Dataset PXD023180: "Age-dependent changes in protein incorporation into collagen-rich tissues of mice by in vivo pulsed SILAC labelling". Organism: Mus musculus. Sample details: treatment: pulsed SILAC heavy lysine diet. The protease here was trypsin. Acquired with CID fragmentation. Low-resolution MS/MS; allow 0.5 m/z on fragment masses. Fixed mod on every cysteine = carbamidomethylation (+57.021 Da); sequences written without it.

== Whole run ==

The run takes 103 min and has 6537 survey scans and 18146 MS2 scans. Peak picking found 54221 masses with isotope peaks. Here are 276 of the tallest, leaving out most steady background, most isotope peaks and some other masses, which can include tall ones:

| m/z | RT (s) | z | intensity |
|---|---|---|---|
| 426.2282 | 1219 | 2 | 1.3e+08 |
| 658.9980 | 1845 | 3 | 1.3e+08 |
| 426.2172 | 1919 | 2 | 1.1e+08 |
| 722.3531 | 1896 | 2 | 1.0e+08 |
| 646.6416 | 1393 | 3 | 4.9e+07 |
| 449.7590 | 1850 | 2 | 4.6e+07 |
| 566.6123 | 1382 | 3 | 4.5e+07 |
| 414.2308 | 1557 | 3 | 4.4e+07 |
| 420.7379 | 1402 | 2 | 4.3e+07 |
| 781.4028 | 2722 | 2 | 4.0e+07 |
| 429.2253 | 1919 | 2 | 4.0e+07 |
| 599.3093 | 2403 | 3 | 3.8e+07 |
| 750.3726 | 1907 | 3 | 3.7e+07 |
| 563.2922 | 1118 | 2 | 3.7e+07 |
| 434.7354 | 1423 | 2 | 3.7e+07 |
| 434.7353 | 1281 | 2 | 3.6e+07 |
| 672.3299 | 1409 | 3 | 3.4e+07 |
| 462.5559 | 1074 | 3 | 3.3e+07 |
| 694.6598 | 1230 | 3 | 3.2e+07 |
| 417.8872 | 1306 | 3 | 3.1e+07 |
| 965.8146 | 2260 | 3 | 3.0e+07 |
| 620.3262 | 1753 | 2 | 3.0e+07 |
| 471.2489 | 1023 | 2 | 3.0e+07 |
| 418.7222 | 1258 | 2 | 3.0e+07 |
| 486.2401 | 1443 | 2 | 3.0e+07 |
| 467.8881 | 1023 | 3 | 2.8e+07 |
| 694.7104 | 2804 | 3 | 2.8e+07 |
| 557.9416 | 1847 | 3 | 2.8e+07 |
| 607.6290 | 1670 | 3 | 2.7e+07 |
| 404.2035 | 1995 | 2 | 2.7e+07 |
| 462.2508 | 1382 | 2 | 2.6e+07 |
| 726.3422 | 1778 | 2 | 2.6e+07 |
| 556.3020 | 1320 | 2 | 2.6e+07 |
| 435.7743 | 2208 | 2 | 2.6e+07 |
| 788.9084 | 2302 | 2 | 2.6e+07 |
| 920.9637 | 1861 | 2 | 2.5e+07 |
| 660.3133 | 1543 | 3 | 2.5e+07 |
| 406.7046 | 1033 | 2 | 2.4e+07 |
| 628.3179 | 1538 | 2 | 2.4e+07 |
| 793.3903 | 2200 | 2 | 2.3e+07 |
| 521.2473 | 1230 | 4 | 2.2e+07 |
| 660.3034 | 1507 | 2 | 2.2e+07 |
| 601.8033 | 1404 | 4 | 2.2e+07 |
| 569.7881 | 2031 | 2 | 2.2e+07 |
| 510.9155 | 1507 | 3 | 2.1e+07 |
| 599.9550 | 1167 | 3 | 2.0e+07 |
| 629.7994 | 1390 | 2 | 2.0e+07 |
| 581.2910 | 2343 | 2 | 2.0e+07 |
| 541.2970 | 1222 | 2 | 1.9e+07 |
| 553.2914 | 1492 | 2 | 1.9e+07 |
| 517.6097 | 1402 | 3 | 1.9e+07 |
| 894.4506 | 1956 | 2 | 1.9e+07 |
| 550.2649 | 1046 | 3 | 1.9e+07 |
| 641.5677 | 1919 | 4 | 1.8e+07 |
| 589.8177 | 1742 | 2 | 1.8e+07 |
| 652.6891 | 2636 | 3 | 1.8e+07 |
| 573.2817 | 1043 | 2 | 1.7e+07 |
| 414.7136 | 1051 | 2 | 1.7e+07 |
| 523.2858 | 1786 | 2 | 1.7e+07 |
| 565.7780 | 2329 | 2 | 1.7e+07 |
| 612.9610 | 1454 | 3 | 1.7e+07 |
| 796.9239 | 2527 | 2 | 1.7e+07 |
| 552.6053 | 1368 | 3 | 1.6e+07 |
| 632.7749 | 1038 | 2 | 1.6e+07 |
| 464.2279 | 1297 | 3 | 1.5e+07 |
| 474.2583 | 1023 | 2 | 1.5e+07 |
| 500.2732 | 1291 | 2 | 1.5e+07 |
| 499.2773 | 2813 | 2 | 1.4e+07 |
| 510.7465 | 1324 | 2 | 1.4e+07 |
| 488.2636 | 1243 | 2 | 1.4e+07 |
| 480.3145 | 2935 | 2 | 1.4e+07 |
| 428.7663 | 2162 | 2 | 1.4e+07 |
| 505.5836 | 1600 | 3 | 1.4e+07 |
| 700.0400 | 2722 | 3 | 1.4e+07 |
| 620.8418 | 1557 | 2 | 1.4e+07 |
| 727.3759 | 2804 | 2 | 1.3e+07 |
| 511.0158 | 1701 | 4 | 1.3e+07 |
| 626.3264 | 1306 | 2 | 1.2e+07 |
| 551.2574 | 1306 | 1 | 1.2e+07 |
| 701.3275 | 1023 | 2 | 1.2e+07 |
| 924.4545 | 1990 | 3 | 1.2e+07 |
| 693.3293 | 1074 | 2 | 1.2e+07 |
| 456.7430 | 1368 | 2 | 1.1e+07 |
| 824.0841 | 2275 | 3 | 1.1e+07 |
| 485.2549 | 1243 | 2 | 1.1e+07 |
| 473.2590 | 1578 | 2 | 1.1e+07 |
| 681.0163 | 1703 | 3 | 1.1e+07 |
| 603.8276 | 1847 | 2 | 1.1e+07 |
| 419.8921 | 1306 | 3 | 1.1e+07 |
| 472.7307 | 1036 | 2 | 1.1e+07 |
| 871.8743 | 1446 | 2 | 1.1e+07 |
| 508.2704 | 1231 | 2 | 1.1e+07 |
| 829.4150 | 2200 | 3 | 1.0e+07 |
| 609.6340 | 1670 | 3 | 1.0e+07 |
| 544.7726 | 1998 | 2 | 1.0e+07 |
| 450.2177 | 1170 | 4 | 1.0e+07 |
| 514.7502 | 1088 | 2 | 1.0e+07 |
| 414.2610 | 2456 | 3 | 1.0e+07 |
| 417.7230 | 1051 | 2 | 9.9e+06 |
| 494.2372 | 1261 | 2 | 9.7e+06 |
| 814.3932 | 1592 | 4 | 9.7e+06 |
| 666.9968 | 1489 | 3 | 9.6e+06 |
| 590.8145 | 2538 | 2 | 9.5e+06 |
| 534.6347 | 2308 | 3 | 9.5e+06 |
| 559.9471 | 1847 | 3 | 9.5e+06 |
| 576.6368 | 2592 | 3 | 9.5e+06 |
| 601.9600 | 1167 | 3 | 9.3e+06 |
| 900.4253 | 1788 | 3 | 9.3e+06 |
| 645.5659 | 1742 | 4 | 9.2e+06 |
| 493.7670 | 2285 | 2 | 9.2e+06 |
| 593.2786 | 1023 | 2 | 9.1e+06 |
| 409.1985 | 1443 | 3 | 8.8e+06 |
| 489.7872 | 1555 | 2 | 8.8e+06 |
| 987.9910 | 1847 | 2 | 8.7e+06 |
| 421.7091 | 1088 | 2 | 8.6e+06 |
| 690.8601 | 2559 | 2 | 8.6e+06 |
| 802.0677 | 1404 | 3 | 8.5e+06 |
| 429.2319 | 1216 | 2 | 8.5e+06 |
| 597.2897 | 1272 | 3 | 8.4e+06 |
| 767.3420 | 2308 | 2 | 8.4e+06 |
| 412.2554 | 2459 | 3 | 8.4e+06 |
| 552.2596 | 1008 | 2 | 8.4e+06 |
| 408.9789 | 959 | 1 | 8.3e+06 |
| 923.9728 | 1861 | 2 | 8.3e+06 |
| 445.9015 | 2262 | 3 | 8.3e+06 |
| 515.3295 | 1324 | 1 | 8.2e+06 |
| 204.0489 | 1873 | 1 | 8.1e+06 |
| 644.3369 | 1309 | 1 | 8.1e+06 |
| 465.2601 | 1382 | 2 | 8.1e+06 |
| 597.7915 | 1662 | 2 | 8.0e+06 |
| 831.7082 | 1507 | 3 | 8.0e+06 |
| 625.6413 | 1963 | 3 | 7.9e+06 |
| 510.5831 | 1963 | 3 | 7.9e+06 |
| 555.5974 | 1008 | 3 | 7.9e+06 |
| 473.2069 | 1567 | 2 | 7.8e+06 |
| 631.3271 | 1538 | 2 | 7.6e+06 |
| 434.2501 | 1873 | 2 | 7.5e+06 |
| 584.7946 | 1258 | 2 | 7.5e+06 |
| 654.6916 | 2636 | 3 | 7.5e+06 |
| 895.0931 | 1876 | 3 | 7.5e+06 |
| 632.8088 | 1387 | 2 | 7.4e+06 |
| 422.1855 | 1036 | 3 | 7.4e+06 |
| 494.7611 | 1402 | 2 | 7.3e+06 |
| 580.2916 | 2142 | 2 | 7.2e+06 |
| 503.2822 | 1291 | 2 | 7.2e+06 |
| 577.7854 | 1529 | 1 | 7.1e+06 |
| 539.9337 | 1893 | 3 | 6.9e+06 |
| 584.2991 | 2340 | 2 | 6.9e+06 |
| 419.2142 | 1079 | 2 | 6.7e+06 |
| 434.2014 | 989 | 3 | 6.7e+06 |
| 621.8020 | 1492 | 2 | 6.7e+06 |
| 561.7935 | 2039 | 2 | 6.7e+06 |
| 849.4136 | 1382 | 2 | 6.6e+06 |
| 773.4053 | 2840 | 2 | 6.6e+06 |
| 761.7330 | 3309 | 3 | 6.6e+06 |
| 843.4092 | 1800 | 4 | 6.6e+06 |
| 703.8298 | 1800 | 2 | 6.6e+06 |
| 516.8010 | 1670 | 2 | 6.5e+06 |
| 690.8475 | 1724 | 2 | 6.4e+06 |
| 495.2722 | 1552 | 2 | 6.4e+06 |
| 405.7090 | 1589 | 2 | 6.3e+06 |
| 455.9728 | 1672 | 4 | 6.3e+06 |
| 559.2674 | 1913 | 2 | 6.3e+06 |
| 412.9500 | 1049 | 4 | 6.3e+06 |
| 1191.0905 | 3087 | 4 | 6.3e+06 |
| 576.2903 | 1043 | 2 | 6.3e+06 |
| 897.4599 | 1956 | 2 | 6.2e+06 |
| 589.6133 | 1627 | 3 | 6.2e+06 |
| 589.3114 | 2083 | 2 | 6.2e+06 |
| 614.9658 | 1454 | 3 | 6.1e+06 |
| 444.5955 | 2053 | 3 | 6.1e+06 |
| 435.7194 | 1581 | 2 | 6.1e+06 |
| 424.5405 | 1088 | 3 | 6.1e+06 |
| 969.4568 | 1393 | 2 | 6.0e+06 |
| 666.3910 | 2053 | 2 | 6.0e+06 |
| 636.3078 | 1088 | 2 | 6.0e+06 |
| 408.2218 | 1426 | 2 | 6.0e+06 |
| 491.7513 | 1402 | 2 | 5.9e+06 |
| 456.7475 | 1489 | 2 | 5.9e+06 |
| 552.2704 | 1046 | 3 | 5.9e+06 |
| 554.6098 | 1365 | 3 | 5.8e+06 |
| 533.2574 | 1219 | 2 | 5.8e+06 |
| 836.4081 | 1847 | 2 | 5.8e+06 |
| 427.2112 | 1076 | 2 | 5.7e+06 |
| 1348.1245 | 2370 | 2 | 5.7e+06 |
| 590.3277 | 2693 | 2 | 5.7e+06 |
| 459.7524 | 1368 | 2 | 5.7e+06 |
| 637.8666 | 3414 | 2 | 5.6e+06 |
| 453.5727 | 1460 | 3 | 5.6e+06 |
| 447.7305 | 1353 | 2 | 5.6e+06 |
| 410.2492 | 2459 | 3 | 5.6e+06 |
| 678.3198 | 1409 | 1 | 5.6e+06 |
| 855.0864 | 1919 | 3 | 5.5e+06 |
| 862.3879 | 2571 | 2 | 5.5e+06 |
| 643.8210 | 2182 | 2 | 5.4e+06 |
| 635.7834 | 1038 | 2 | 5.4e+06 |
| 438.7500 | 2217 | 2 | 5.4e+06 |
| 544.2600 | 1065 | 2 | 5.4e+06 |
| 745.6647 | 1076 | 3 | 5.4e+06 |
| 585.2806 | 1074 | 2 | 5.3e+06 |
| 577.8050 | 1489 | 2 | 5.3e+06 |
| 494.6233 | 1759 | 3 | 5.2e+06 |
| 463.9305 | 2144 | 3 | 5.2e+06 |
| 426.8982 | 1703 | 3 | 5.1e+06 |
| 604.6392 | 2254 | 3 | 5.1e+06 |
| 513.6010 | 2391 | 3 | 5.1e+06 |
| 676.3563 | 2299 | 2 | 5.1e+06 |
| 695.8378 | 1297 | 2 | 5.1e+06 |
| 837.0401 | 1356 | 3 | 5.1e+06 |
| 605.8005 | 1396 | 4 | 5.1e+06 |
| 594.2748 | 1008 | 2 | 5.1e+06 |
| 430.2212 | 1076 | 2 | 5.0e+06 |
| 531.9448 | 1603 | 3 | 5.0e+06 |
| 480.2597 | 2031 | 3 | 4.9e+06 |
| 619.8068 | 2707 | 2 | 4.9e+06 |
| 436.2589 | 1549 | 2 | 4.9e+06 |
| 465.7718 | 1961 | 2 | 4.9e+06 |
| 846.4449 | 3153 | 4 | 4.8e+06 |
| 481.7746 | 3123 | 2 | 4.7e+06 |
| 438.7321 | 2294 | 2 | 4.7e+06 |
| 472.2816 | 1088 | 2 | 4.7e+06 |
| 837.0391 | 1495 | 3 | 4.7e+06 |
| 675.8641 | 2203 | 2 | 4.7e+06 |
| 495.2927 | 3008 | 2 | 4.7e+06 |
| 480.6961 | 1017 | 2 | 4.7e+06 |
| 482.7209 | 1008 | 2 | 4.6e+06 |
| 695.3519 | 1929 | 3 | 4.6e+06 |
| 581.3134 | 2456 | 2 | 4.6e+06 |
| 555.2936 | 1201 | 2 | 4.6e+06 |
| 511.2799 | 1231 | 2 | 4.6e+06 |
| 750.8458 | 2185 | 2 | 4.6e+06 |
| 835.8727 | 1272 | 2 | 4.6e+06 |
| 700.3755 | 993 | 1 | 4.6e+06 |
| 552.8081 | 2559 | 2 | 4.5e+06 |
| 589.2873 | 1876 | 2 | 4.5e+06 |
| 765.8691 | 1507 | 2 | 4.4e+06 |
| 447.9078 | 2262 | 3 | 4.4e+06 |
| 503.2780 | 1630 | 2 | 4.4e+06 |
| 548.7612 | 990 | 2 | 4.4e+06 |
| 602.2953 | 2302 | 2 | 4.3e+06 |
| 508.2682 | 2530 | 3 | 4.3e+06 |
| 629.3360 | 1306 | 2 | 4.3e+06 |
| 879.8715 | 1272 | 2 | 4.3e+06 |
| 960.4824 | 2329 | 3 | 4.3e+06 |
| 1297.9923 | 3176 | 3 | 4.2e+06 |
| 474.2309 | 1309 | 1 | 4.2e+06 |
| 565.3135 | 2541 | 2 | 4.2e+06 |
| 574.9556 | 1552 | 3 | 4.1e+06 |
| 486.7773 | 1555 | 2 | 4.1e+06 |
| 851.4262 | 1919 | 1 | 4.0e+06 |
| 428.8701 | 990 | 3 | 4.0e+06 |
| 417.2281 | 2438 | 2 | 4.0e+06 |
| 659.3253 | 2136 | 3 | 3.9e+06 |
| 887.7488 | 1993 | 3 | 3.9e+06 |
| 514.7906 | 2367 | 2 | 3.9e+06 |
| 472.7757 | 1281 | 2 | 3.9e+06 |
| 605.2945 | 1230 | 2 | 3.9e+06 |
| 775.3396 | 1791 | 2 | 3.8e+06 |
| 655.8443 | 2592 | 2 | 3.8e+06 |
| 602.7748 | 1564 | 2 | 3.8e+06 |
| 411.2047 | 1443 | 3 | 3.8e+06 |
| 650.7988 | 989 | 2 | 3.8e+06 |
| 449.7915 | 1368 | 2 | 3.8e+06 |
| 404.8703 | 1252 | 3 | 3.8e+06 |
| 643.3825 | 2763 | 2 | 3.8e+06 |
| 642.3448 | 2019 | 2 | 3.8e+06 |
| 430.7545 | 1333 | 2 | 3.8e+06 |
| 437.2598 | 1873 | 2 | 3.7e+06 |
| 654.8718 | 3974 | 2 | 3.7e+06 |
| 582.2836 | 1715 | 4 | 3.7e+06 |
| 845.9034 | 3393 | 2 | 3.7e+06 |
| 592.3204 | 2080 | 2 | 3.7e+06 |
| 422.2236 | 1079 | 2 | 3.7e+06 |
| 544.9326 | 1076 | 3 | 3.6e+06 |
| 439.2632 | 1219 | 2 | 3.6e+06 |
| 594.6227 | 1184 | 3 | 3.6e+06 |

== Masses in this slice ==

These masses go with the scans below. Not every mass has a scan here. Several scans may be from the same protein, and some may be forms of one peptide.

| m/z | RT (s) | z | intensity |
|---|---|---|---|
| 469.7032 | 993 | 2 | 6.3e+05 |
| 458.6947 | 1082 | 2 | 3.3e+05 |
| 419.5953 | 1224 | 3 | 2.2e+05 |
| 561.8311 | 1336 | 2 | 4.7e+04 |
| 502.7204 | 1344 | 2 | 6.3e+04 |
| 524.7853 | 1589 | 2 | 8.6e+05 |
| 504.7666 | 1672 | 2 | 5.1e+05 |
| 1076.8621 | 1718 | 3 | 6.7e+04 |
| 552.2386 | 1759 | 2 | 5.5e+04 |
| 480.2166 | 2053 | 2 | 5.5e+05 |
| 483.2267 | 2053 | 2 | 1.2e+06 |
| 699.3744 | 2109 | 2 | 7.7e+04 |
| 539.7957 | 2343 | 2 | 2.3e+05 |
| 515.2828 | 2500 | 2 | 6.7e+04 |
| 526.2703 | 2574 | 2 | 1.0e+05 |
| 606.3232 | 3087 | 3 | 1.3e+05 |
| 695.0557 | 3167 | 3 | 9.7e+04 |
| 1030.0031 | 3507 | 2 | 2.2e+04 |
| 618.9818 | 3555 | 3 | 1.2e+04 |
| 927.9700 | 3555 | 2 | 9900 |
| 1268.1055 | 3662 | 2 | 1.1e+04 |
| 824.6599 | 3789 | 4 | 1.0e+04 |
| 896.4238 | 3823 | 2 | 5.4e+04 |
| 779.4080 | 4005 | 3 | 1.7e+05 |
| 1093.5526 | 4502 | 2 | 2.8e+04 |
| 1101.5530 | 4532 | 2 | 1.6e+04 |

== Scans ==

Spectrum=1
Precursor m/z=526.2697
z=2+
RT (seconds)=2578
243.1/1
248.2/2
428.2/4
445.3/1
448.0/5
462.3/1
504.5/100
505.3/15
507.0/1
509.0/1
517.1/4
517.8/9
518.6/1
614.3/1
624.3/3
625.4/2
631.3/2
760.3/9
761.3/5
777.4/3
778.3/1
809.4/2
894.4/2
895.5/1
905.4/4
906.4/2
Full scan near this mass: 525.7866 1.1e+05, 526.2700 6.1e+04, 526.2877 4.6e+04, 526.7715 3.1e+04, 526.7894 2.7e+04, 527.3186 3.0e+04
Peptide call: (+43.01)-IRDWYQK (85%)
Source protein: Keratin, type I cytoskeletal 15 (Krt15, Q61414) (or a close relative)
Ions assigned: 428.2 b3; 614.3 b4; 624.3 y4; 760.3 b5-NH3; 761.3 b5-NH3 isotope; 777.4 b5; 778.3 b5 isotope; 905.4 b6; 906.4 b6 isotope

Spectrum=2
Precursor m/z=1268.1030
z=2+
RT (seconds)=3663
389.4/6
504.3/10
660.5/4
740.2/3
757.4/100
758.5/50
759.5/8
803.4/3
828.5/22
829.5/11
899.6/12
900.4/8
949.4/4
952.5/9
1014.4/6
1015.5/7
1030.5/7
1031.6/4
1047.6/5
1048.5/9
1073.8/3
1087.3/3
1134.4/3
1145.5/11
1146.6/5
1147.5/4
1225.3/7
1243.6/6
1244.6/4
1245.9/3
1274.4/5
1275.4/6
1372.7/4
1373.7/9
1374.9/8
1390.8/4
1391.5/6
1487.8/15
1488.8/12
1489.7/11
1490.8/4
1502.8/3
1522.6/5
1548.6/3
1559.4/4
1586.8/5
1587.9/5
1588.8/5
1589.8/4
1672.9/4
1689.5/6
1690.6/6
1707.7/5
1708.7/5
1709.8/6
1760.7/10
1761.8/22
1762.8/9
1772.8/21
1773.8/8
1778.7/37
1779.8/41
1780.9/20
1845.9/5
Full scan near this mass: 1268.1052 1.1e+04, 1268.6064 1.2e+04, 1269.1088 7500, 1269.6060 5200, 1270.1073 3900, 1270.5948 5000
Peptide call: EFSSQLAGQ(+0.98)VNVEMDAAPGVDLTR (85%) / EFSSQ(+0.98)LAGQVNVEMDAAPGVDLTR (5%)
The doubt is over which residue is modified.
Source protein: Keratin, type I cytoskeletal 15 (Krt15, Q61414) (or a close relative)
Ions assigned (first sequence): 389.4 y3; 504.3 y4; 660.5 y6; 757.4 y7; 758.5 y7 isotope; 803.4 b8-NH3; 828.5 y8; 829.5 y8 isotope; 899.6 y9; 900.4 y9 isotope; 949.4 b9; 1014.4 y10; 1030.5 b10-H2O; 1048.5 b10; 1134.4 a11; 1145.5 y11 or b11-NH3; 1243.6 b12-H2O; 1372.7 b13-H2O; 1373.7 y13; 1374.9 y13 isotope; 1390.8 b13; 1487.8 y14; 1488.8 y14 isotope; 1586.8 y15; 1587.9 y15 isotope; 1707.7 b16; 1708.7 b16 isotope; 1760.7 b17-H2O; 1761.8 b17-NH3; 1762.8 b17-NH3 isotope; 1772.8 y17; 1773.8 y17 isotope; 1778.7 b17; 1779.8 b17 isotope

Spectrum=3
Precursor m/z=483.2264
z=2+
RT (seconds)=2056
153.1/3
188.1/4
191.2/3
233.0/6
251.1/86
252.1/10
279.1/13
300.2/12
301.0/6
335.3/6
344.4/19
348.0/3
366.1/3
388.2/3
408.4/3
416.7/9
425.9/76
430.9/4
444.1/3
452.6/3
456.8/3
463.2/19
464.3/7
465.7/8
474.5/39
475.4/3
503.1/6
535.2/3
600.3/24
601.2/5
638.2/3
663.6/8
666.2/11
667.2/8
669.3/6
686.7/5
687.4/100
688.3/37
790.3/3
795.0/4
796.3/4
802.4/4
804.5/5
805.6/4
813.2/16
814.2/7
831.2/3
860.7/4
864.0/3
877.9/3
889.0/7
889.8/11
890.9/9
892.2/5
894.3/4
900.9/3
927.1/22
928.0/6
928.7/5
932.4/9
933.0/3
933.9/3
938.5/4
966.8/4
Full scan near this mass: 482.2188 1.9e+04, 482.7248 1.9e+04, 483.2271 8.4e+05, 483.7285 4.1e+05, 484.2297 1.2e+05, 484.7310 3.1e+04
Peptide call: DYSHYFK(+6.02) (99%)
Source protein: Keratin, type I cytoskeletal 15 (Krt15, Q61414) (or a close relative)
Ions assigned: 153.1 y1; 251.1 a2; 279.1 b2; 300.2 y2; 344.4 y5++; 348.0 b3-H2O; 366.1 b3; 416.7 y6-H2O++; 425.9 y6++; 463.2 y3; 464.3 y3 isotope; 474.5 prec-H2O++; 503.1 b4; 600.3 y4; 601.2 y4 isotope; 638.2 a5; 666.2 b5; 669.3 y5-H2O; 687.4 y5; 688.3 y5 isotope; 813.2 b6; 814.2 b6 isotope

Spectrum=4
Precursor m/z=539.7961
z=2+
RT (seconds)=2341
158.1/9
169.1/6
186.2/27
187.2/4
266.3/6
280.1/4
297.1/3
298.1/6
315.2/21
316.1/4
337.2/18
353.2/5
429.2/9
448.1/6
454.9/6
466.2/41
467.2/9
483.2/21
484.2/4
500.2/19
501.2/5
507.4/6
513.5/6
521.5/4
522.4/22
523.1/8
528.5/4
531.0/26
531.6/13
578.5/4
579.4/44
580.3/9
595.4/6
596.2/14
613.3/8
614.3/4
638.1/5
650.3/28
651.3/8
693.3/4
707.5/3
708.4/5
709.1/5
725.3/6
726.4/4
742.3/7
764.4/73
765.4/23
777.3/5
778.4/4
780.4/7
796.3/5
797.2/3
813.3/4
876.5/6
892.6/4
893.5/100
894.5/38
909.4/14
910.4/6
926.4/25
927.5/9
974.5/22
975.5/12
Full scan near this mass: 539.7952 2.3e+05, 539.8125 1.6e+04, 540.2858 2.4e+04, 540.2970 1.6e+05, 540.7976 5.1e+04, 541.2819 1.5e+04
Peptide call: NAENAIEALK(+6.02) (99%)
Source protein: Sarcoplasmic/endoplasmic reticulum calcium ATPase 1 (Atp2a1, Q8R429) (or a close relative)
Ions assigned: 158.1 a2; 169.1 b2-NH3; 186.2 b2; 266.3 y2; 297.1 b3-H2O; 298.1 b3-NH3; 315.2 b3; 337.2 y3; 429.2 b4; 466.2 y4; 467.2 y4 isotope; 483.2 b5-NH3; 484.2 b5-NH3 isotope; 500.2 b5; 501.2 b5 isotope; 531.0 prec-H2O++; 579.4 y5; 580.3 y5 isotope; 596.2 b6-NH3; 613.3 b6; 614.3 b6 isotope; 650.3 y6; 651.3 y6 isotope; 725.3 b7-NH3; 742.3 b7; 764.4 y7; 765.4 y7 isotope; 796.3 b8-NH3; 813.3 b8; 876.5 y8-NH3; 893.5 y8; 894.5 y8 isotope; 909.4 b9-NH3; 910.4 b9-NH3 isotope; 926.4 b9; 927.5 b9 isotope

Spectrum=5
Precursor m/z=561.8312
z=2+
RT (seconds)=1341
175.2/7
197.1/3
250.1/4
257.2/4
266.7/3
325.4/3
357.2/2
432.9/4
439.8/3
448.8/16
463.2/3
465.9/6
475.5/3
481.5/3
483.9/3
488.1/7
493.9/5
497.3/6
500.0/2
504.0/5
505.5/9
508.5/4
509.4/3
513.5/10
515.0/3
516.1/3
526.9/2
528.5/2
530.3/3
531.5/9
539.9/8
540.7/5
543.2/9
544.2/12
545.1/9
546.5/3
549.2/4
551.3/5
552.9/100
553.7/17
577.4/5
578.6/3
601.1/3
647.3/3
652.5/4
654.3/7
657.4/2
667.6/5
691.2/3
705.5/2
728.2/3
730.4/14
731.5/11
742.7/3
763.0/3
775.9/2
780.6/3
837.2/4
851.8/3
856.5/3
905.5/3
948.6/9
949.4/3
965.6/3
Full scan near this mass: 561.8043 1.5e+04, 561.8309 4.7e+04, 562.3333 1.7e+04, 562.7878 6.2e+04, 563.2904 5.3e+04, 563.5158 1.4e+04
Peptide call: EEK(+6.02)PAVAAAPK(+6.02) (98%)
Source protein: Alpha-crystallin B chain (Cryab, P23927)
Ions assigned: 250.1 y2; 463.2 y5; 543.2 b5-H2O; 544.2 b5-NH3; 552.9 prec-H2O++; 730.4 y8; 856.5 b9-NH3

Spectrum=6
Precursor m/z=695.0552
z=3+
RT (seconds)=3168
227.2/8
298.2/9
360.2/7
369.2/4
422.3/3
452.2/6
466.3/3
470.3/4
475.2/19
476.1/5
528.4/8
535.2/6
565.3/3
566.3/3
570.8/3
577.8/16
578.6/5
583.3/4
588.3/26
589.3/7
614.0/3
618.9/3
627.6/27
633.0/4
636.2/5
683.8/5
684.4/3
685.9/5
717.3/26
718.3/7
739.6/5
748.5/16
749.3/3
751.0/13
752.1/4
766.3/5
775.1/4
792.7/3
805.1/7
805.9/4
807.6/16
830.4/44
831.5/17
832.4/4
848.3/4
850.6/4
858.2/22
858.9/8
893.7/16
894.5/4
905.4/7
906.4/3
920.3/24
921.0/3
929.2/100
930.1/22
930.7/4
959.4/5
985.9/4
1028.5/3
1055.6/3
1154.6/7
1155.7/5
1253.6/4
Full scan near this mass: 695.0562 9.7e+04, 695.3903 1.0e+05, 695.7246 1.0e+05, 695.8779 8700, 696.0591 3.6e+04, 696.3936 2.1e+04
Peptide call: ILAATIDNSRVVLEIDNAR (99%)
Source protein: Keratin, type I cytoskeletal 15 (Krt15, Q61414) (or a close relative)
Ions assigned: 227.2 b2; 298.2 b3; 360.2 y3; 369.2 b4; 470.3 b5; 475.2 y4; 476.1 y4 isotope; 528.4 b10++; 577.8 b11++; 583.3 b6; 588.3 y5; 589.3 y5 isotope; 627.6 b12++; 717.3 y6; 718.3 y6 isotope; 748.5 b14++; 751.0 y13++; 805.1 b15++; 807.6 y14++; 830.4 y7; 831.5 y7 isotope; 858.2 y15++; 893.7 y16++; 929.2 y17++; 1028.5 y9; 1055.6 b10; 1154.6 b11; 1155.7 b11 isotope

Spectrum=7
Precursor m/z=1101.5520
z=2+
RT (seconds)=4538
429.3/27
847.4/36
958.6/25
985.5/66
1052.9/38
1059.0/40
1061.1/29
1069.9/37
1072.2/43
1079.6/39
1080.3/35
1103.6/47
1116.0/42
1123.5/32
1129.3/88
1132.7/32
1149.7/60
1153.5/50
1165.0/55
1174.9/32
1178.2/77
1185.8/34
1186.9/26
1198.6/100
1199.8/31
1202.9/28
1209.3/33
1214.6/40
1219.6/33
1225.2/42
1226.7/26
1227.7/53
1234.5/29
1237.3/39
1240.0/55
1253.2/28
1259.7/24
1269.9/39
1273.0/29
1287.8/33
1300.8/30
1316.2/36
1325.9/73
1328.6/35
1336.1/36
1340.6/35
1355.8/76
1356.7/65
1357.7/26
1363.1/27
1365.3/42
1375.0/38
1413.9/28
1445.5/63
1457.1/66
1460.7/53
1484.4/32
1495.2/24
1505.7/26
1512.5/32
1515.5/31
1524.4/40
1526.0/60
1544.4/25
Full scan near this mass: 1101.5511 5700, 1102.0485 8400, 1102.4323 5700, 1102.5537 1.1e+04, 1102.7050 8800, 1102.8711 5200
Peptide call: TDLEM(+15.99)QIEQLNEELAYLK(+6.02) (55%)
Source protein: Keratin, type I cytoskeletal 15 (Krt15, Q61414) (or a close relative), if the peptide is right
Ions assigned: 429.3 y3; 847.4 b7; 958.6 b8-H2O; 985.5 y8; 1226.7 y10; 1355.8 y11; 1356.7 y11 isotope; 1460.7 b12

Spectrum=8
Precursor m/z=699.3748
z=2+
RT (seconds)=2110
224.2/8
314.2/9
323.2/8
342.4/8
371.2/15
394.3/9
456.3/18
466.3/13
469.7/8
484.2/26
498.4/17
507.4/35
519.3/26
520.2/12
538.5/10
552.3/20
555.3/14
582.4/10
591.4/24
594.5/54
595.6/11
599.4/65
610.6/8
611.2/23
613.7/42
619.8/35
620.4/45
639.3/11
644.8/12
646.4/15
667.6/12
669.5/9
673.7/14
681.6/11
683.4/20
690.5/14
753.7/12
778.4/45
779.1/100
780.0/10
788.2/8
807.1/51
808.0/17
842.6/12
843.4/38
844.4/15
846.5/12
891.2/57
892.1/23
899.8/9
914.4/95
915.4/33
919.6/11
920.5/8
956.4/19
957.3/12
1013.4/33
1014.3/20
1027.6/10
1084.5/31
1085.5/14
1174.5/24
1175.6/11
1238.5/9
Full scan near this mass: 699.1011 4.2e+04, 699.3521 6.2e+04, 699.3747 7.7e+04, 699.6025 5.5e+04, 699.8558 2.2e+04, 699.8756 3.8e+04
Peptide call: AEIGIAM(+15.99)GSGTAVAK(+6.02) (99%)
Source protein: Sarcoplasmic/endoplasmic reticulum calcium ATPase 1 (Atp2a1, Q8R429) (or a close relative)
Ions assigned: 224.2 y2; 314.2 b3; 323.2 y3; 371.2 b4; 394.3 y4; 456.3 a5; 466.3 b5-H2O; 484.2 b5; 552.3 y6; 555.3 b6; 599.4 y13++; 639.3 y7; 690.5 prec-H2O++; 843.4 y9; 844.4 y9 isotope; 846.5 b9; 914.4 y10; 915.4 y10 isotope; 1027.6 y11; 1084.5 y12; 1085.5 y12 isotope; 1174.5 b13; 1175.6 b13 isotope

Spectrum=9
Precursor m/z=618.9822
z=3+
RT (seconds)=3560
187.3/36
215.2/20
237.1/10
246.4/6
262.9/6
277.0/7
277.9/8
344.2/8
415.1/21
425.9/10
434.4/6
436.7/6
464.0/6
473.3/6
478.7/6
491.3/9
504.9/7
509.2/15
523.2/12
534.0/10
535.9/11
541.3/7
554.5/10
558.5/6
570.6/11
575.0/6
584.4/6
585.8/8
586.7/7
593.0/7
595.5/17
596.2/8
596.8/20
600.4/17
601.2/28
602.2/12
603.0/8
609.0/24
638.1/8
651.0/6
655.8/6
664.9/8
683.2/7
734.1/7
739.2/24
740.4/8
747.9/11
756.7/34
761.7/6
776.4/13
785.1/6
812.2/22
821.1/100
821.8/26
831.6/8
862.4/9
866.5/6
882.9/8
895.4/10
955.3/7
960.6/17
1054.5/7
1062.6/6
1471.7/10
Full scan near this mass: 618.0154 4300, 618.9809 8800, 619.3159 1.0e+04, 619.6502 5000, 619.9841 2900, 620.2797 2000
Peptide call: DVEAWFFSK(+6.02)TEELNK(+6.02) (99%)
Source protein: Keratin, type I cytoskeletal 15 (Krt15, Q61414) (or a close relative)
Ions assigned: 187.3 a2; 215.2 b2; 344.2 b3; 415.1 b4; 491.3 y4-H2O; 504.9 y12+++; 509.2 y4; 554.5 y9++; 600.4 b10-H2O++; 601.2 b5; 602.2 b5 isotope; 638.1 y5; 664.9 b11-H2O++; 739.2 y6; 756.7 y12++; 821.1 y13++; 895.4 b7; 960.6 y8

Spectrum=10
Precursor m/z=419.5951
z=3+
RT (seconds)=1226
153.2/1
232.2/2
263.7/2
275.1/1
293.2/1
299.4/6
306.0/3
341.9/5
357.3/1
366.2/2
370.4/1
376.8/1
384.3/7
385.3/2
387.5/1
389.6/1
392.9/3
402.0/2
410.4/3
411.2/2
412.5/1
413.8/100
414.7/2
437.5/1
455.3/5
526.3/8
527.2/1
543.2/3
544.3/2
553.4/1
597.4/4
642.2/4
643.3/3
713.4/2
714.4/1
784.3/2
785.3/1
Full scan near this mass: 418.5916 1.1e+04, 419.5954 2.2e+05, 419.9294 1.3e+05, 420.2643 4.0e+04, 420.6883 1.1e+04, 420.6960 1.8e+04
Peptide call: EEK(+6.02)PAVAAAPK(+6.02)K(+6.02) (99%)
Source protein: Alpha-crystallin B chain (Cryab, P23927)
Ions assigned: 299.4 y6++; 413.8 prec-H2O+++; 455.3 y4; 526.3 y5; 527.2 y5 isotope; 543.2 b5-H2O; 597.4 y6; 642.2 b6-H2O; 713.4 b7-H2O; 784.3 b8-H2O; 785.3 b8-H2O isotope

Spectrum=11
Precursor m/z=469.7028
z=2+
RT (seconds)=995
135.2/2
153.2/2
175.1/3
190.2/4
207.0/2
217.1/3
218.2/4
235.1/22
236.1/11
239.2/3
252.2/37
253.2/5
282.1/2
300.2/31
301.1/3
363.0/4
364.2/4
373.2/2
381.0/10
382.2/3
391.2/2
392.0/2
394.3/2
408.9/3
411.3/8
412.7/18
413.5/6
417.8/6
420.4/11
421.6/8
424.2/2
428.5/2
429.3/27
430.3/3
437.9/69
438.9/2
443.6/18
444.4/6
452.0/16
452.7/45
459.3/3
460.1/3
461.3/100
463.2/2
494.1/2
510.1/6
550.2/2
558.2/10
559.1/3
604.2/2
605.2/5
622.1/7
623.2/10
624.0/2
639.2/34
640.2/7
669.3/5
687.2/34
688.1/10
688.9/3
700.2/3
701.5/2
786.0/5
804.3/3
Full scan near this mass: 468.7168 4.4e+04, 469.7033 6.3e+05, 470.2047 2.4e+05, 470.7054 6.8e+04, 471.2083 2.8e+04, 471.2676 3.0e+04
Peptide call: NHEEEM(+15.99)K(+6.02) (99%)
Source protein: Keratin, type I cytoskeletal 15 (Krt15, Q61414) (or a close relative)
Ions assigned: 153.2 y1; 235.1 b2-NH3; 252.2 b2; 282.1 y2-H2O; 300.2 y2; 363.0 b3-H2O; 381.0 b3; 382.2 b3 isotope; 411.3 y3-H2O; 412.7 y6++; 429.3 y3; 430.3 y3 isotope; 510.1 b4; 558.2 y4; 559.1 y4 isotope; 622.1 b5-NH3; 639.2 b5; 640.2 b5 isotope; 669.3 y5-H2O; 687.2 y5; 688.1 y5 isotope

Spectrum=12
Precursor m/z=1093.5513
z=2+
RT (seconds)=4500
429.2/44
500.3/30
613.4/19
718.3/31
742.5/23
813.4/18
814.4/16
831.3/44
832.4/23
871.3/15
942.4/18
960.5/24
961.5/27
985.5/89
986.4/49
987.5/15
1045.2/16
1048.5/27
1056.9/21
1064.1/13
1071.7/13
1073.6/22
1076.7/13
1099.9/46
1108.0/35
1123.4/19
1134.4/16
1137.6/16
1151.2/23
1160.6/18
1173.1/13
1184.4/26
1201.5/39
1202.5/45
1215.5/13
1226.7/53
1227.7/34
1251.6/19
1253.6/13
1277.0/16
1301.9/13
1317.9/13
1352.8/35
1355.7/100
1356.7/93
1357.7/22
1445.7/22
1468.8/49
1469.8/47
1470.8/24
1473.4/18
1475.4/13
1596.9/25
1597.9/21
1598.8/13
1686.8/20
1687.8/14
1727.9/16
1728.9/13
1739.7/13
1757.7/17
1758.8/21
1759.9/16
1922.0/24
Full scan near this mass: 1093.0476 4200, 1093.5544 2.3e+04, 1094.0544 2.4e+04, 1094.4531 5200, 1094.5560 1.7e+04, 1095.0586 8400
Peptide call: TDLEMQIEQLNEELAYLK(+6.02) (99%)
Source protein: Keratin, type I cytoskeletal 15 (Krt15, Q61414) (or a close relative)
Ions assigned: 429.2 y3; 500.3 y4; 613.4 y5; 718.3 b6; 742.5 y6; 813.4 b7-H2O; 831.3 b7; 832.4 b7 isotope; 871.3 y7; 942.4 b8-H2O; 960.5 b8; 985.5 y8; 986.4 y8 isotope; 1201.5 b10; 1226.7 y10; 1227.7 y10 isotope; 1355.7 y11; 1356.7 y11 isotope; 1468.8 y12; 1469.8 y12 isotope; 1596.9 y13; 1597.9 y13 isotope; 1686.8 b14; 1687.8 b14 isotope; 1727.9 y14; 1728.9 y14 isotope; 1739.7 b15-H2O; 1757.7 b15; 1758.8 b15 isotope

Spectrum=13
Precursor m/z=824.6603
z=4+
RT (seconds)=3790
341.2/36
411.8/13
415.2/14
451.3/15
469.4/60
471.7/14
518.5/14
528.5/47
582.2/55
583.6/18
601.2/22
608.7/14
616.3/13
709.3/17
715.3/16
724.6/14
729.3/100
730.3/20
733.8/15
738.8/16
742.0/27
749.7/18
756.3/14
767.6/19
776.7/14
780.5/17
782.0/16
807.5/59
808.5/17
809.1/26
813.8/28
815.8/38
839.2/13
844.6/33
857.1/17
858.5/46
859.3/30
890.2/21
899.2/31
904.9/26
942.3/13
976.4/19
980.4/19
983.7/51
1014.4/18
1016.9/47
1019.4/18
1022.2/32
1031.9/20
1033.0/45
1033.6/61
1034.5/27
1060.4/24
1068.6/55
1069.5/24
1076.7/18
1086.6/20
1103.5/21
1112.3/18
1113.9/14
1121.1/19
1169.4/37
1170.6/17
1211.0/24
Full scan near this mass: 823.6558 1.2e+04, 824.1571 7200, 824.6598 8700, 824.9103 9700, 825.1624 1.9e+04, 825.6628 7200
Peptide call: DVEAWFFSK(+6.02)TEELNK(+6.02)EVASNTEM(+15.99)IQTSK(+6.02) (99%)
Source protein: Keratin, type I cytoskeletal 15 (Krt15, Q61414) (or a close relative)
Ions assigned: 341.2 y3; 415.2 b4; 451.3 y4-H2O; 469.4 y4; 582.2 y5; 601.2 b5; 616.3 y11++; 729.3 y6; 730.3 y6 isotope; 742.0 b19+++; 858.5 y7; 859.3 y7 isotope; 899.2 y23+++; 983.7 b16++; 1033.0 b17++; 1068.6 b18++; 1112.3 b19++; 1169.4 b20++

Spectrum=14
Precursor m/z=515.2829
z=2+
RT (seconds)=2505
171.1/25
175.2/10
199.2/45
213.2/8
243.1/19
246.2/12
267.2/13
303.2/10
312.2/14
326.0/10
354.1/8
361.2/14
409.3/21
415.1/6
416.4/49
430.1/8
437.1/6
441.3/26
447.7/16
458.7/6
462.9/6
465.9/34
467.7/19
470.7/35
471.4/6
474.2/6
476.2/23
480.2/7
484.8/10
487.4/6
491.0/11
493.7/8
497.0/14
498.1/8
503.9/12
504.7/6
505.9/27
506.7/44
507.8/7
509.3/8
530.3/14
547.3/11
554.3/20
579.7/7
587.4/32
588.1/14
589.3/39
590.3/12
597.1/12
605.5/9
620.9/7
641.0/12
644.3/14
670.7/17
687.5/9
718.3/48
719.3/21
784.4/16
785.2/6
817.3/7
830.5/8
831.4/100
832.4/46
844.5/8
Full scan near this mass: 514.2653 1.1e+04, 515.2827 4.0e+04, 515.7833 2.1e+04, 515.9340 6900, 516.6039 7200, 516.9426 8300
Peptide call: VVLEIDN(+0.98)AR (99%)
Source protein: Keratin, type I cytoskeletal 15 (Krt15, Q61414) (or a close relative)
Ions assigned: 171.1 a2; 175.2 y1; 199.2 b2; 246.2 y2; 312.2 b3; 361.2 y3; 416.4 y7++; 441.3 b4; 465.9 y8++; 476.2 y4; 506.7 prec-H2O++; 554.3 b5; 589.3 y5; 590.3 y5 isotope; 718.3 y6; 719.3 y6 isotope; 784.4 b7; 785.2 b7 isotope; 831.4 y7; 832.4 y7 isotope

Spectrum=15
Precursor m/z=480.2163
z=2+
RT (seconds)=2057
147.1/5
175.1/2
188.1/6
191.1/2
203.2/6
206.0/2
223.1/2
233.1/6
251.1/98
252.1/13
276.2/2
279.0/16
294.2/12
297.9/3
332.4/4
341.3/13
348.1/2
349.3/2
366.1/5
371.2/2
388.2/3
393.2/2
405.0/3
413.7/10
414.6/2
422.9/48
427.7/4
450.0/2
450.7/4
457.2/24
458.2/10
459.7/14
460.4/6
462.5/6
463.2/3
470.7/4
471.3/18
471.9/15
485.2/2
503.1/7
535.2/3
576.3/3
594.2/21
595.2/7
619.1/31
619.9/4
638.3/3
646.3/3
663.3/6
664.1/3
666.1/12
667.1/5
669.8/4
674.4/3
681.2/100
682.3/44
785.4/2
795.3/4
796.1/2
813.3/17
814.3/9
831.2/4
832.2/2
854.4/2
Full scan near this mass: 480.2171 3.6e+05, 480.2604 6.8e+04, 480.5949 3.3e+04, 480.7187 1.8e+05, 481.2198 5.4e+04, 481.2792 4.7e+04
Against scan 3, the neutral mass is about 6.02 Da lighter. Recurring here: scan 3's b2, b3, b4, b5 and b6. Shifted by that mass: scan 3's y1 to 147.1, y2 to 294.2, y3 to 457.2, y4 to 594.2, y5 to 681.2.
Peptide call: DYSHYFK (99%)
Source protein: Keratin, type I cytoskeletal 15 (Krt15, Q61414) (or a close relative)
Ions assigned: 147.1 y1; 251.1 a2; 276.2 y2-H2O; 279.0 b2; 294.2 y2; 341.3 y5++; 348.1 b3-H2O; 366.1 b3; 413.7 y6-H2O++; 422.9 y6++; 457.2 y3; 458.2 y3 isotope; 471.3 prec-H2O++; 471.9 prec-NH3++; 485.2 b4-H2O; 503.1 b4; 594.2 y4; 595.2 y4 isotope; 663.3 y5-H2O; 666.1 b5; 667.1 b5 isotope; 681.2 y5; 682.3 y5 isotope; 795.3 b6-H2O; 796.1 b6-H2O isotope; 813.3 b6; 814.3 b6 isotope

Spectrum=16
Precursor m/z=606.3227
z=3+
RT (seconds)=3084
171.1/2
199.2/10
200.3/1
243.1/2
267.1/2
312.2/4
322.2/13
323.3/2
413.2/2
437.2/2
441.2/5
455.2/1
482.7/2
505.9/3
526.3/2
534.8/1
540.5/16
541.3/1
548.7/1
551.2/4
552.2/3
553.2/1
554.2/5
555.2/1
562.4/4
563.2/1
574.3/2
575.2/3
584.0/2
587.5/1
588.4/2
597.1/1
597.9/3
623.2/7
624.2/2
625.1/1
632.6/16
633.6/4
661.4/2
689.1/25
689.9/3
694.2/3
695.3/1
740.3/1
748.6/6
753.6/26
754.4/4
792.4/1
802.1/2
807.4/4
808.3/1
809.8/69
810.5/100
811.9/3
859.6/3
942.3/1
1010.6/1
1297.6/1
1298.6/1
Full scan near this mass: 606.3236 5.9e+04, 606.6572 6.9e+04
Relative to scan 14, the neutral mass is about 787.40 Da heavier. Recurring here: scan 14's b2, b4 and b5. Moved by the same mass, divided by the ion's charge: that scan's y7++ to 809.8 (y14++ here), y8++ to 859.6 (y15++ here).
Peptide call: VVLEIDNARLAADDFR (99%)
Source protein: Keratin, type I cytoskeletal 15 (Krt15, Q61414) (or a close relative)
Ions assigned: 199.2 b2; 322.2 y2; 441.2 b4; 482.7 y8++; 505.9 b9++; 540.5 y14+++; 554.2 b5; 555.2 b5 isotope; 562.4 b10++; 575.2 y10++; 597.9 b11++; 623.2 y5; 624.2 y5 isotope; 632.6 y11++; 689.1 y12++; 694.2 y6; 695.3 y6 isotope; 748.6 b14++; 753.6 y13++; 807.4 y7; 808.3 y7 isotope; 809.8 y14++; 859.6 y15++

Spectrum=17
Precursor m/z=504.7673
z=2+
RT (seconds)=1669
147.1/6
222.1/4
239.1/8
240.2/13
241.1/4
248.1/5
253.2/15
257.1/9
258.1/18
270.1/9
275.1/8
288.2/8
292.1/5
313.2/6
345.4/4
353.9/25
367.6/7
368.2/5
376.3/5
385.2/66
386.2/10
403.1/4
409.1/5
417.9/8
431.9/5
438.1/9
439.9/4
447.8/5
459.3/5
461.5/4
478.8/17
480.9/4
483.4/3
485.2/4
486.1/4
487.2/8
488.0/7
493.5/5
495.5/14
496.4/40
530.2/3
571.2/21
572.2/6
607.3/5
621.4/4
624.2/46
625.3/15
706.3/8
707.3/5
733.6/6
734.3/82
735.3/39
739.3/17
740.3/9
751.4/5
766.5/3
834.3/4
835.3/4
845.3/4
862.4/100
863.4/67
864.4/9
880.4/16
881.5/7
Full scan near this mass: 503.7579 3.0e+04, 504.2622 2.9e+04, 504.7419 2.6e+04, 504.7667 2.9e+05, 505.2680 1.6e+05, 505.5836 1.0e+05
Against scan 1, this peptide measures about 43.00 Da lighter. Shared peaks include scan 1's y4. Moved by the same mass: that scan's b3 to 385.2, b4 to 571.2, b5 to 734.3, b6 to 862.4.
Peptide call: IRDWYQK (99%)
Source protein: Keratin, type I cytoskeletal 15 (Krt15, Q61414) (or a close relative)
Ions assigned: 147.1 y1; 253.2 b2-NH3; 257.1 y2-H2O; 258.1 y2-NH3; 270.1 b2; 275.1 y2; 368.2 b3-NH3; 385.2 b3; 386.2 b3 isotope; 438.1 y3; 571.2 b4; 572.2 b4 isotope; 607.3 y4-NH3; 624.2 y4; 625.3 y4 isotope; 706.3 a5; 734.3 b5; 735.3 b5 isotope; 739.3 y5; 740.3 y5 isotope; 834.3 a6; 845.3 b6-NH3; 862.4 b6; 863.4 b6 isotope

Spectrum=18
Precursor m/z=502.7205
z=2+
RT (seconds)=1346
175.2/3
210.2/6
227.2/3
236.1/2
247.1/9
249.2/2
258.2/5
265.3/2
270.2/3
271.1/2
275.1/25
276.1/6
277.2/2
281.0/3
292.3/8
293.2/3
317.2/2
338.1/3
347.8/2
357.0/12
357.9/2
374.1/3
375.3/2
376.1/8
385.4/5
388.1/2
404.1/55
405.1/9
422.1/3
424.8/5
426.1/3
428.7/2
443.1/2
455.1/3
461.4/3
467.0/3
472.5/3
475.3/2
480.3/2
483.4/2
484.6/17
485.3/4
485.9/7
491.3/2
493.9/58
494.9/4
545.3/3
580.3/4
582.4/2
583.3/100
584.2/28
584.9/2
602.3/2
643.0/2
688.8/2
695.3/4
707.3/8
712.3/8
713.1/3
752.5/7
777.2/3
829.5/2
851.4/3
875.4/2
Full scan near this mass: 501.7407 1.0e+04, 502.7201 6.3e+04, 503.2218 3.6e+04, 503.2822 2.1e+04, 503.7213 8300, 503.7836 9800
Peptide call: EYEPEM(+15.99)GK(+6.02) (95%)
Source protein: Sarcoplasmic/endoplasmic reticulum calcium ATPase 1 (Atp2a1, Q8R429) (or a close relative)
Ions assigned: 210.2 y2; 275.1 b2-H2O; 292.3 y5++; 357.0 y3; 357.9 y3 isotope; 404.1 b3-H2O; 405.1 b3-H2O isotope; 422.1 b3; 493.9 prec-H2O++; 583.3 y5; 584.2 y5 isotope; 695.3 y6-NH3; 712.3 y6; 713.1 y6 isotope; 777.2 b6-H2O

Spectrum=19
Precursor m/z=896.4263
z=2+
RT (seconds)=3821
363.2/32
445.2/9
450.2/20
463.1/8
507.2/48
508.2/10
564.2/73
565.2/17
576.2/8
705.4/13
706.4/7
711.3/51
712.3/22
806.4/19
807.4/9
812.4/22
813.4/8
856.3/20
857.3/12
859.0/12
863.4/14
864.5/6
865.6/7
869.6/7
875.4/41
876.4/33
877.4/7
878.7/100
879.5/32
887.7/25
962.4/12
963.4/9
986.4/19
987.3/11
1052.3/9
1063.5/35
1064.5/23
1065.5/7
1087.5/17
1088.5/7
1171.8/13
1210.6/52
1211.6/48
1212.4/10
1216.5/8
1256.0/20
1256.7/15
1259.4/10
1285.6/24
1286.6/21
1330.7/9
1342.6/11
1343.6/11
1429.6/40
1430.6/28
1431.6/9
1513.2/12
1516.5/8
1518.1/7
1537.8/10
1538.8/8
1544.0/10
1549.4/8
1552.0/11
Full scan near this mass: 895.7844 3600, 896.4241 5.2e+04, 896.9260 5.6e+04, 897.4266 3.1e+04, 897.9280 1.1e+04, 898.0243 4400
Peptide call: (+43.01)-ATTFLQTSSTFGGSSTR (90%)
Source protein: Keratin, type I cytoskeletal 15 (Krt15, Q61414) (or a close relative)
Ions assigned: 363.2 y3; 450.2 y4; 507.2 y5; 508.2 y5 isotope; 564.2 y6; 565.2 y6 isotope; 705.4 b6; 706.4 b6 isotope; 711.3 y7; 712.3 y7 isotope; 806.4 b7; 807.4 b7 isotope; 812.4 y8; 813.4 y8 isotope; 865.6 a8; 875.4 b8-H2O; 887.7 prec-H2O++; 962.4 b9-H2O; 986.4 y10; 987.3 y10 isotope; 1063.5 b10-H2O; 1087.5 y11; 1088.5 y11 isotope; 1210.6 b11-H2O; 1211.6 b11-H2O isotope; 1285.6 b12; 1286.6 b12 isotope; 1342.6 b13; 1343.6 b13 isotope; 1429.6 b14; 1430.6 b14 isotope

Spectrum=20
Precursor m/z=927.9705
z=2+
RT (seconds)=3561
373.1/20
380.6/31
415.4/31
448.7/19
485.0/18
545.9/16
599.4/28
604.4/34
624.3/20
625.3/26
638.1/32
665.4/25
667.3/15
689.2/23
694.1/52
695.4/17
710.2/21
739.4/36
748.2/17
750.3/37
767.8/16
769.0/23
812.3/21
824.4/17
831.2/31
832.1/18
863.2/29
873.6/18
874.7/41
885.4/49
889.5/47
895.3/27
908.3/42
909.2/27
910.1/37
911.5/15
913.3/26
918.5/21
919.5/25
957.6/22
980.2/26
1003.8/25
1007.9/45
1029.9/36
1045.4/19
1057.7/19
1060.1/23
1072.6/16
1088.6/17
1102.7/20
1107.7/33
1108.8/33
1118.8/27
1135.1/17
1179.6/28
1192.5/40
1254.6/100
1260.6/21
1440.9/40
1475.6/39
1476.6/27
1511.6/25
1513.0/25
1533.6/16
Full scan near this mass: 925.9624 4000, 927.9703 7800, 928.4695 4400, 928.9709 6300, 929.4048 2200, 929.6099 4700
Same neutral mass as scan 9, at another charge and at about the same time. Recurring here: scan 9's b4, b7, y5 and y6.
Peptide call: DVEAWFFSK(+6.02)TEELNK(+6.02) (99%)
Source protein: Keratin, type I cytoskeletal 15 (Krt15, Q61414) (or a close relative)
Ions assigned: 380.6 y3; 415.4 b4; 638.1 y5; 739.4 y6; 748.2 b6; 873.6 y7; 895.3 b7; 1107.7 y9; 1254.6 y10; 1440.9 y11; 1475.6 b12; 1476.6 b12 isotope; 1511.6 y12

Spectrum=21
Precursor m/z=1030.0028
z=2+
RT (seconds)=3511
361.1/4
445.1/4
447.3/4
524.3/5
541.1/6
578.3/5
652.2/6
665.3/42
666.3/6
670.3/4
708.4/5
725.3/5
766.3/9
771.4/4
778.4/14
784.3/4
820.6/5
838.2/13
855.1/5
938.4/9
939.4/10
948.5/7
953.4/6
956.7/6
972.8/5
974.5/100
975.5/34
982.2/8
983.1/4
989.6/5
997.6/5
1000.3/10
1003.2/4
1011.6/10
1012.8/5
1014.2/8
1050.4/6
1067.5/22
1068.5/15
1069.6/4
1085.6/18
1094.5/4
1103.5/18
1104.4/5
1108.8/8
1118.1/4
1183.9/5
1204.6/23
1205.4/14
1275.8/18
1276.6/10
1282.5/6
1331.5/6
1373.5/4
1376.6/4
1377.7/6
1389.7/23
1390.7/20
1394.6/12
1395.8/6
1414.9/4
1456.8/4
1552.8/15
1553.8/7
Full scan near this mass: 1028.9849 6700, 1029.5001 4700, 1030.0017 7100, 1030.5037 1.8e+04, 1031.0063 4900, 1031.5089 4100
Peptide call: LETYYNATEPVISFYDK(+6.02) (99%)
Source protein: Adenylate kinase isoenzyme 1 (Ak1, Q9R0Y5)
Ions assigned: 578.3 y4; 665.3 y5; 666.3 y5 isotope; 670.3 b5; 766.3 b6-H2O; 778.4 y6; 784.3 b6; 838.2 b7-NH3; 938.4 b8-H2O; 939.4 b8-NH3; 974.5 y8; 975.5 y8 isotope; 1067.5 b9-H2O; 1068.5 b9-H2O isotope; 1085.6 b9 or y9-H2O; 1103.5 y9; 1104.4 y9 isotope; 1204.6 y10; 1275.8 y11; 1276.6 y11 isotope; 1376.6 b12-H2O; 1377.7 b12-NH3; 1389.7 y12; 1390.7 y12 isotope; 1394.6 b12; 1552.8 y13; 1553.8 y13 isotope

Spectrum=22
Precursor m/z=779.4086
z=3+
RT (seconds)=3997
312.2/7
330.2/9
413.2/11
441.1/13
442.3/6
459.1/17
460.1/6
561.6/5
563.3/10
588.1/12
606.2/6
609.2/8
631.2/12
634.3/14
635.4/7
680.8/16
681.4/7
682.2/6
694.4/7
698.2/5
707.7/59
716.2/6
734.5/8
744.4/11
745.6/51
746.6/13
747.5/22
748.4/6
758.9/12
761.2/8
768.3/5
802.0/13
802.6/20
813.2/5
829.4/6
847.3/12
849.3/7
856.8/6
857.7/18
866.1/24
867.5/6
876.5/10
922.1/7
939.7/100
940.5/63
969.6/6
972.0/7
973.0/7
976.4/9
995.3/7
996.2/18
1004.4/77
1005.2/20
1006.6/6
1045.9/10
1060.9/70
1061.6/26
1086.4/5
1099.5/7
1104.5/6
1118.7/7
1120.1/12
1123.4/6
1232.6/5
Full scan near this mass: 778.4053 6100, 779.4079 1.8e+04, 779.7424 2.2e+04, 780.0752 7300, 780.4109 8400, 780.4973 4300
Peptide call: TDLEM(+15.99)QIEQLNEELAYLK(+6.02)K(+6.02) (99%)
Source protein: Keratin, type I cytoskeletal 15 (Krt15, Q61414) (or a close relative)
Ions assigned: 330.2 b3; 441.1 b4-H2O; 459.1 b4; 460.1 b4 isotope; 563.3 y4; 588.1 b5-H2O; 606.2 b5; 609.2 b10++; 634.3 y5; 635.4 y5 isotope; 680.8 y11++; 707.7 y17+++; 716.2 b6-H2O; 745.6 y12++; 747.5 y6; 748.4 y6 isotope; 802.0 y13++; 847.3 b7; 866.1 y14++; 876.5 y7; 939.7 y15++; 976.4 b8; 1004.4 y16++; 1060.9 y17++; 1086.4 b9-H2O; 1104.5 b9; 1232.6 y10

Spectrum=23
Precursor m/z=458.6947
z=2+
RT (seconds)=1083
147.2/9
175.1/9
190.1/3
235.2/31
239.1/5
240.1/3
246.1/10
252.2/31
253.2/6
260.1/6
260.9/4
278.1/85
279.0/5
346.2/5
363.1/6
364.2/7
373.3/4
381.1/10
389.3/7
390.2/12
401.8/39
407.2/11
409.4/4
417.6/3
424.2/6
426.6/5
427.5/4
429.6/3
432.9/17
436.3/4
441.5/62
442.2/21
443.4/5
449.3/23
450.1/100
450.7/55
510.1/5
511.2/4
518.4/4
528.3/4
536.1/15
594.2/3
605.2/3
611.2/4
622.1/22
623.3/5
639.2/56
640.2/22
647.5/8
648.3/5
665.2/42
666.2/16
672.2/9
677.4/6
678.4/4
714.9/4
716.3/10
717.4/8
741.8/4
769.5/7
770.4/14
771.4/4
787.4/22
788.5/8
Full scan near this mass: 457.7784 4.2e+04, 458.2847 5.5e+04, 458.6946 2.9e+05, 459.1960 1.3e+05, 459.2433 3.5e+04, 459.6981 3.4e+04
Against scan 11, this peptide measures about 22.02 Da lighter. Shared peaks include scan 11's b2, b3, b4 and b5. Moved by the same mass, divided by the ion's charge: scan 11's y2 to 278.1, y3 to 407.2, y4 to 536.1, y5 to 665.2, y6++ to 401.8.
Peptide call: NHEEEMK (99%)
Source protein: Keratin, type I cytoskeletal 15 (Krt15, Q61414) (or a close relative)
Ions assigned: 147.2 y1; 252.2 b2; 260.1 y2-H2O; 278.1 y2; 363.1 b3-H2O; 364.2 b3-NH3; 381.1 b3; 390.2 y3-NH3; 401.8 y6++; 407.2 y3; 450.1 prec-H2O++; 510.1 b4; 536.1 y4; 611.2 a5; 622.1 b5-NH3; 623.3 b5-NH3 isotope; 639.2 b5; 640.2 b5 isotope; 665.2 y5; 666.2 y5 isotope; 770.4 b6; 771.4 b6 isotope

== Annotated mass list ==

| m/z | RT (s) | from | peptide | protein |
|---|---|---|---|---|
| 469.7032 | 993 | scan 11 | NHEEEM(+15.99)K(+6.02) | Krt15 (or a close relative) |
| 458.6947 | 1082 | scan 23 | NHEEEMK | Krt15 (or a close relative) |
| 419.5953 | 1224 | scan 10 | EEK(+6.02)PAVAAAPK(+6.02)K(+6.02) | Cryab |
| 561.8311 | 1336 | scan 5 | EEK(+6.02)PAVAAAPK(+6.02) | Cryab |
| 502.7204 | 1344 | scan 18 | EYEPEM(+15.99)GK(+6.02) | Atp2a1 (or a close relative) |
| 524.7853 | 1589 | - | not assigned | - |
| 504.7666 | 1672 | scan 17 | IRDWYQK | Krt15 (or a close relative) |
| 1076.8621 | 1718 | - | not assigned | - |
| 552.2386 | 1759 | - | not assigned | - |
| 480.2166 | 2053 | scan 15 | DYSHYFK | Krt15 (or a close relative) |
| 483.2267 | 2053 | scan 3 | DYSHYFK(+6.02) | Krt15 (or a close relative) |
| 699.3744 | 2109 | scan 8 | AEIGIAM(+15.99)GSGTAVAK(+6.02) | Atp2a1 (or a close relative) |
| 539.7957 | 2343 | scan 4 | NAENAIEALK(+6.02) | Atp2a1 (or a close relative) |
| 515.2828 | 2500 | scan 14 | VVLEIDN(+0.98)AR | Krt15 (or a close relative) |
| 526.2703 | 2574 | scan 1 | (+43.01)-IRDWYQK | Krt15 (or a close relative) |
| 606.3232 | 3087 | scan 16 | VVLEIDNARLAADDFR | Krt15 (or a close relative) |
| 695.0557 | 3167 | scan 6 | ILAATIDNSRVVLEIDNAR | Krt15 (or a close relative) |
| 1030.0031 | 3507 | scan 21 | LETYYNATEPVISFYDK(+6.02) | Ak1 |
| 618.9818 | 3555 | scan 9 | DVEAWFFSK(+6.02)TEELNK(+6.02) | Krt15 (or a close relative) |
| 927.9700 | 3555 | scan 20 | DVEAWFFSK(+6.02)TEELNK(+6.02) | Krt15 (or a close relative) |
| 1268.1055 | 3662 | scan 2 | EFSSQLAGQ(+0.98)VNVEMDAAPGVDLTR (site uncertain) | Krt15 (or a close relative) |
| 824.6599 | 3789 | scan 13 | DVEAWFFSK(+6.02)TEELNK(+6.02)EVASNTEM(+15.99)IQTSK(+6.02) | Krt15 (or a close relative) |
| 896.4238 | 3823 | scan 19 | (+43.01)-ATTFLQTSSTFGGSSTR | Krt15 (or a close relative) |
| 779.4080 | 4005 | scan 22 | TDLEM(+15.99)QIEQLNEELAYLK(+6.02)K(+6.02) | Krt15 (or a close relative) |
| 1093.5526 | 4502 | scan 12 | TDLEMQIEQLNEELAYLK(+6.02) | Krt15 (or a close relative) |
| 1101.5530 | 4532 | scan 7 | TDLEM(+15.99)QIEQLNEELAYLK(+6.02) (uncertain) | Krt15 (or a close relative), if the peptide is right |

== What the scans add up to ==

- Scans 1, 2, 3, 6, 9, 11, 12, 13, 14, 15, 16, 17, 19, 20, 22 and 23: 12 peptides of Keratin, type I cytoskeletal 15 (Krt15, Q61414). These scans cover residues 2-18, 130-136, 145-151, 160-185, 217-266 and 285-312 of its 452 residues. 2 of the peptides could also come from a close relative. Scan 7 may belong here too.
- Scans 4, 8 and 18: 3 peptides of Sarcoplasmic/endoplasmic reticulum calcium ATPase 1 (Atp2a1, Q8R429). These scans cover residues 111-128 and 714-728 of its 994 residues. Each could also come from a close relative.
- Scans 5 and 10: 2 peptides of Alpha-crystallin B chain (Cryab, P23927). These scans cover residues 164-175 of its 175 residues.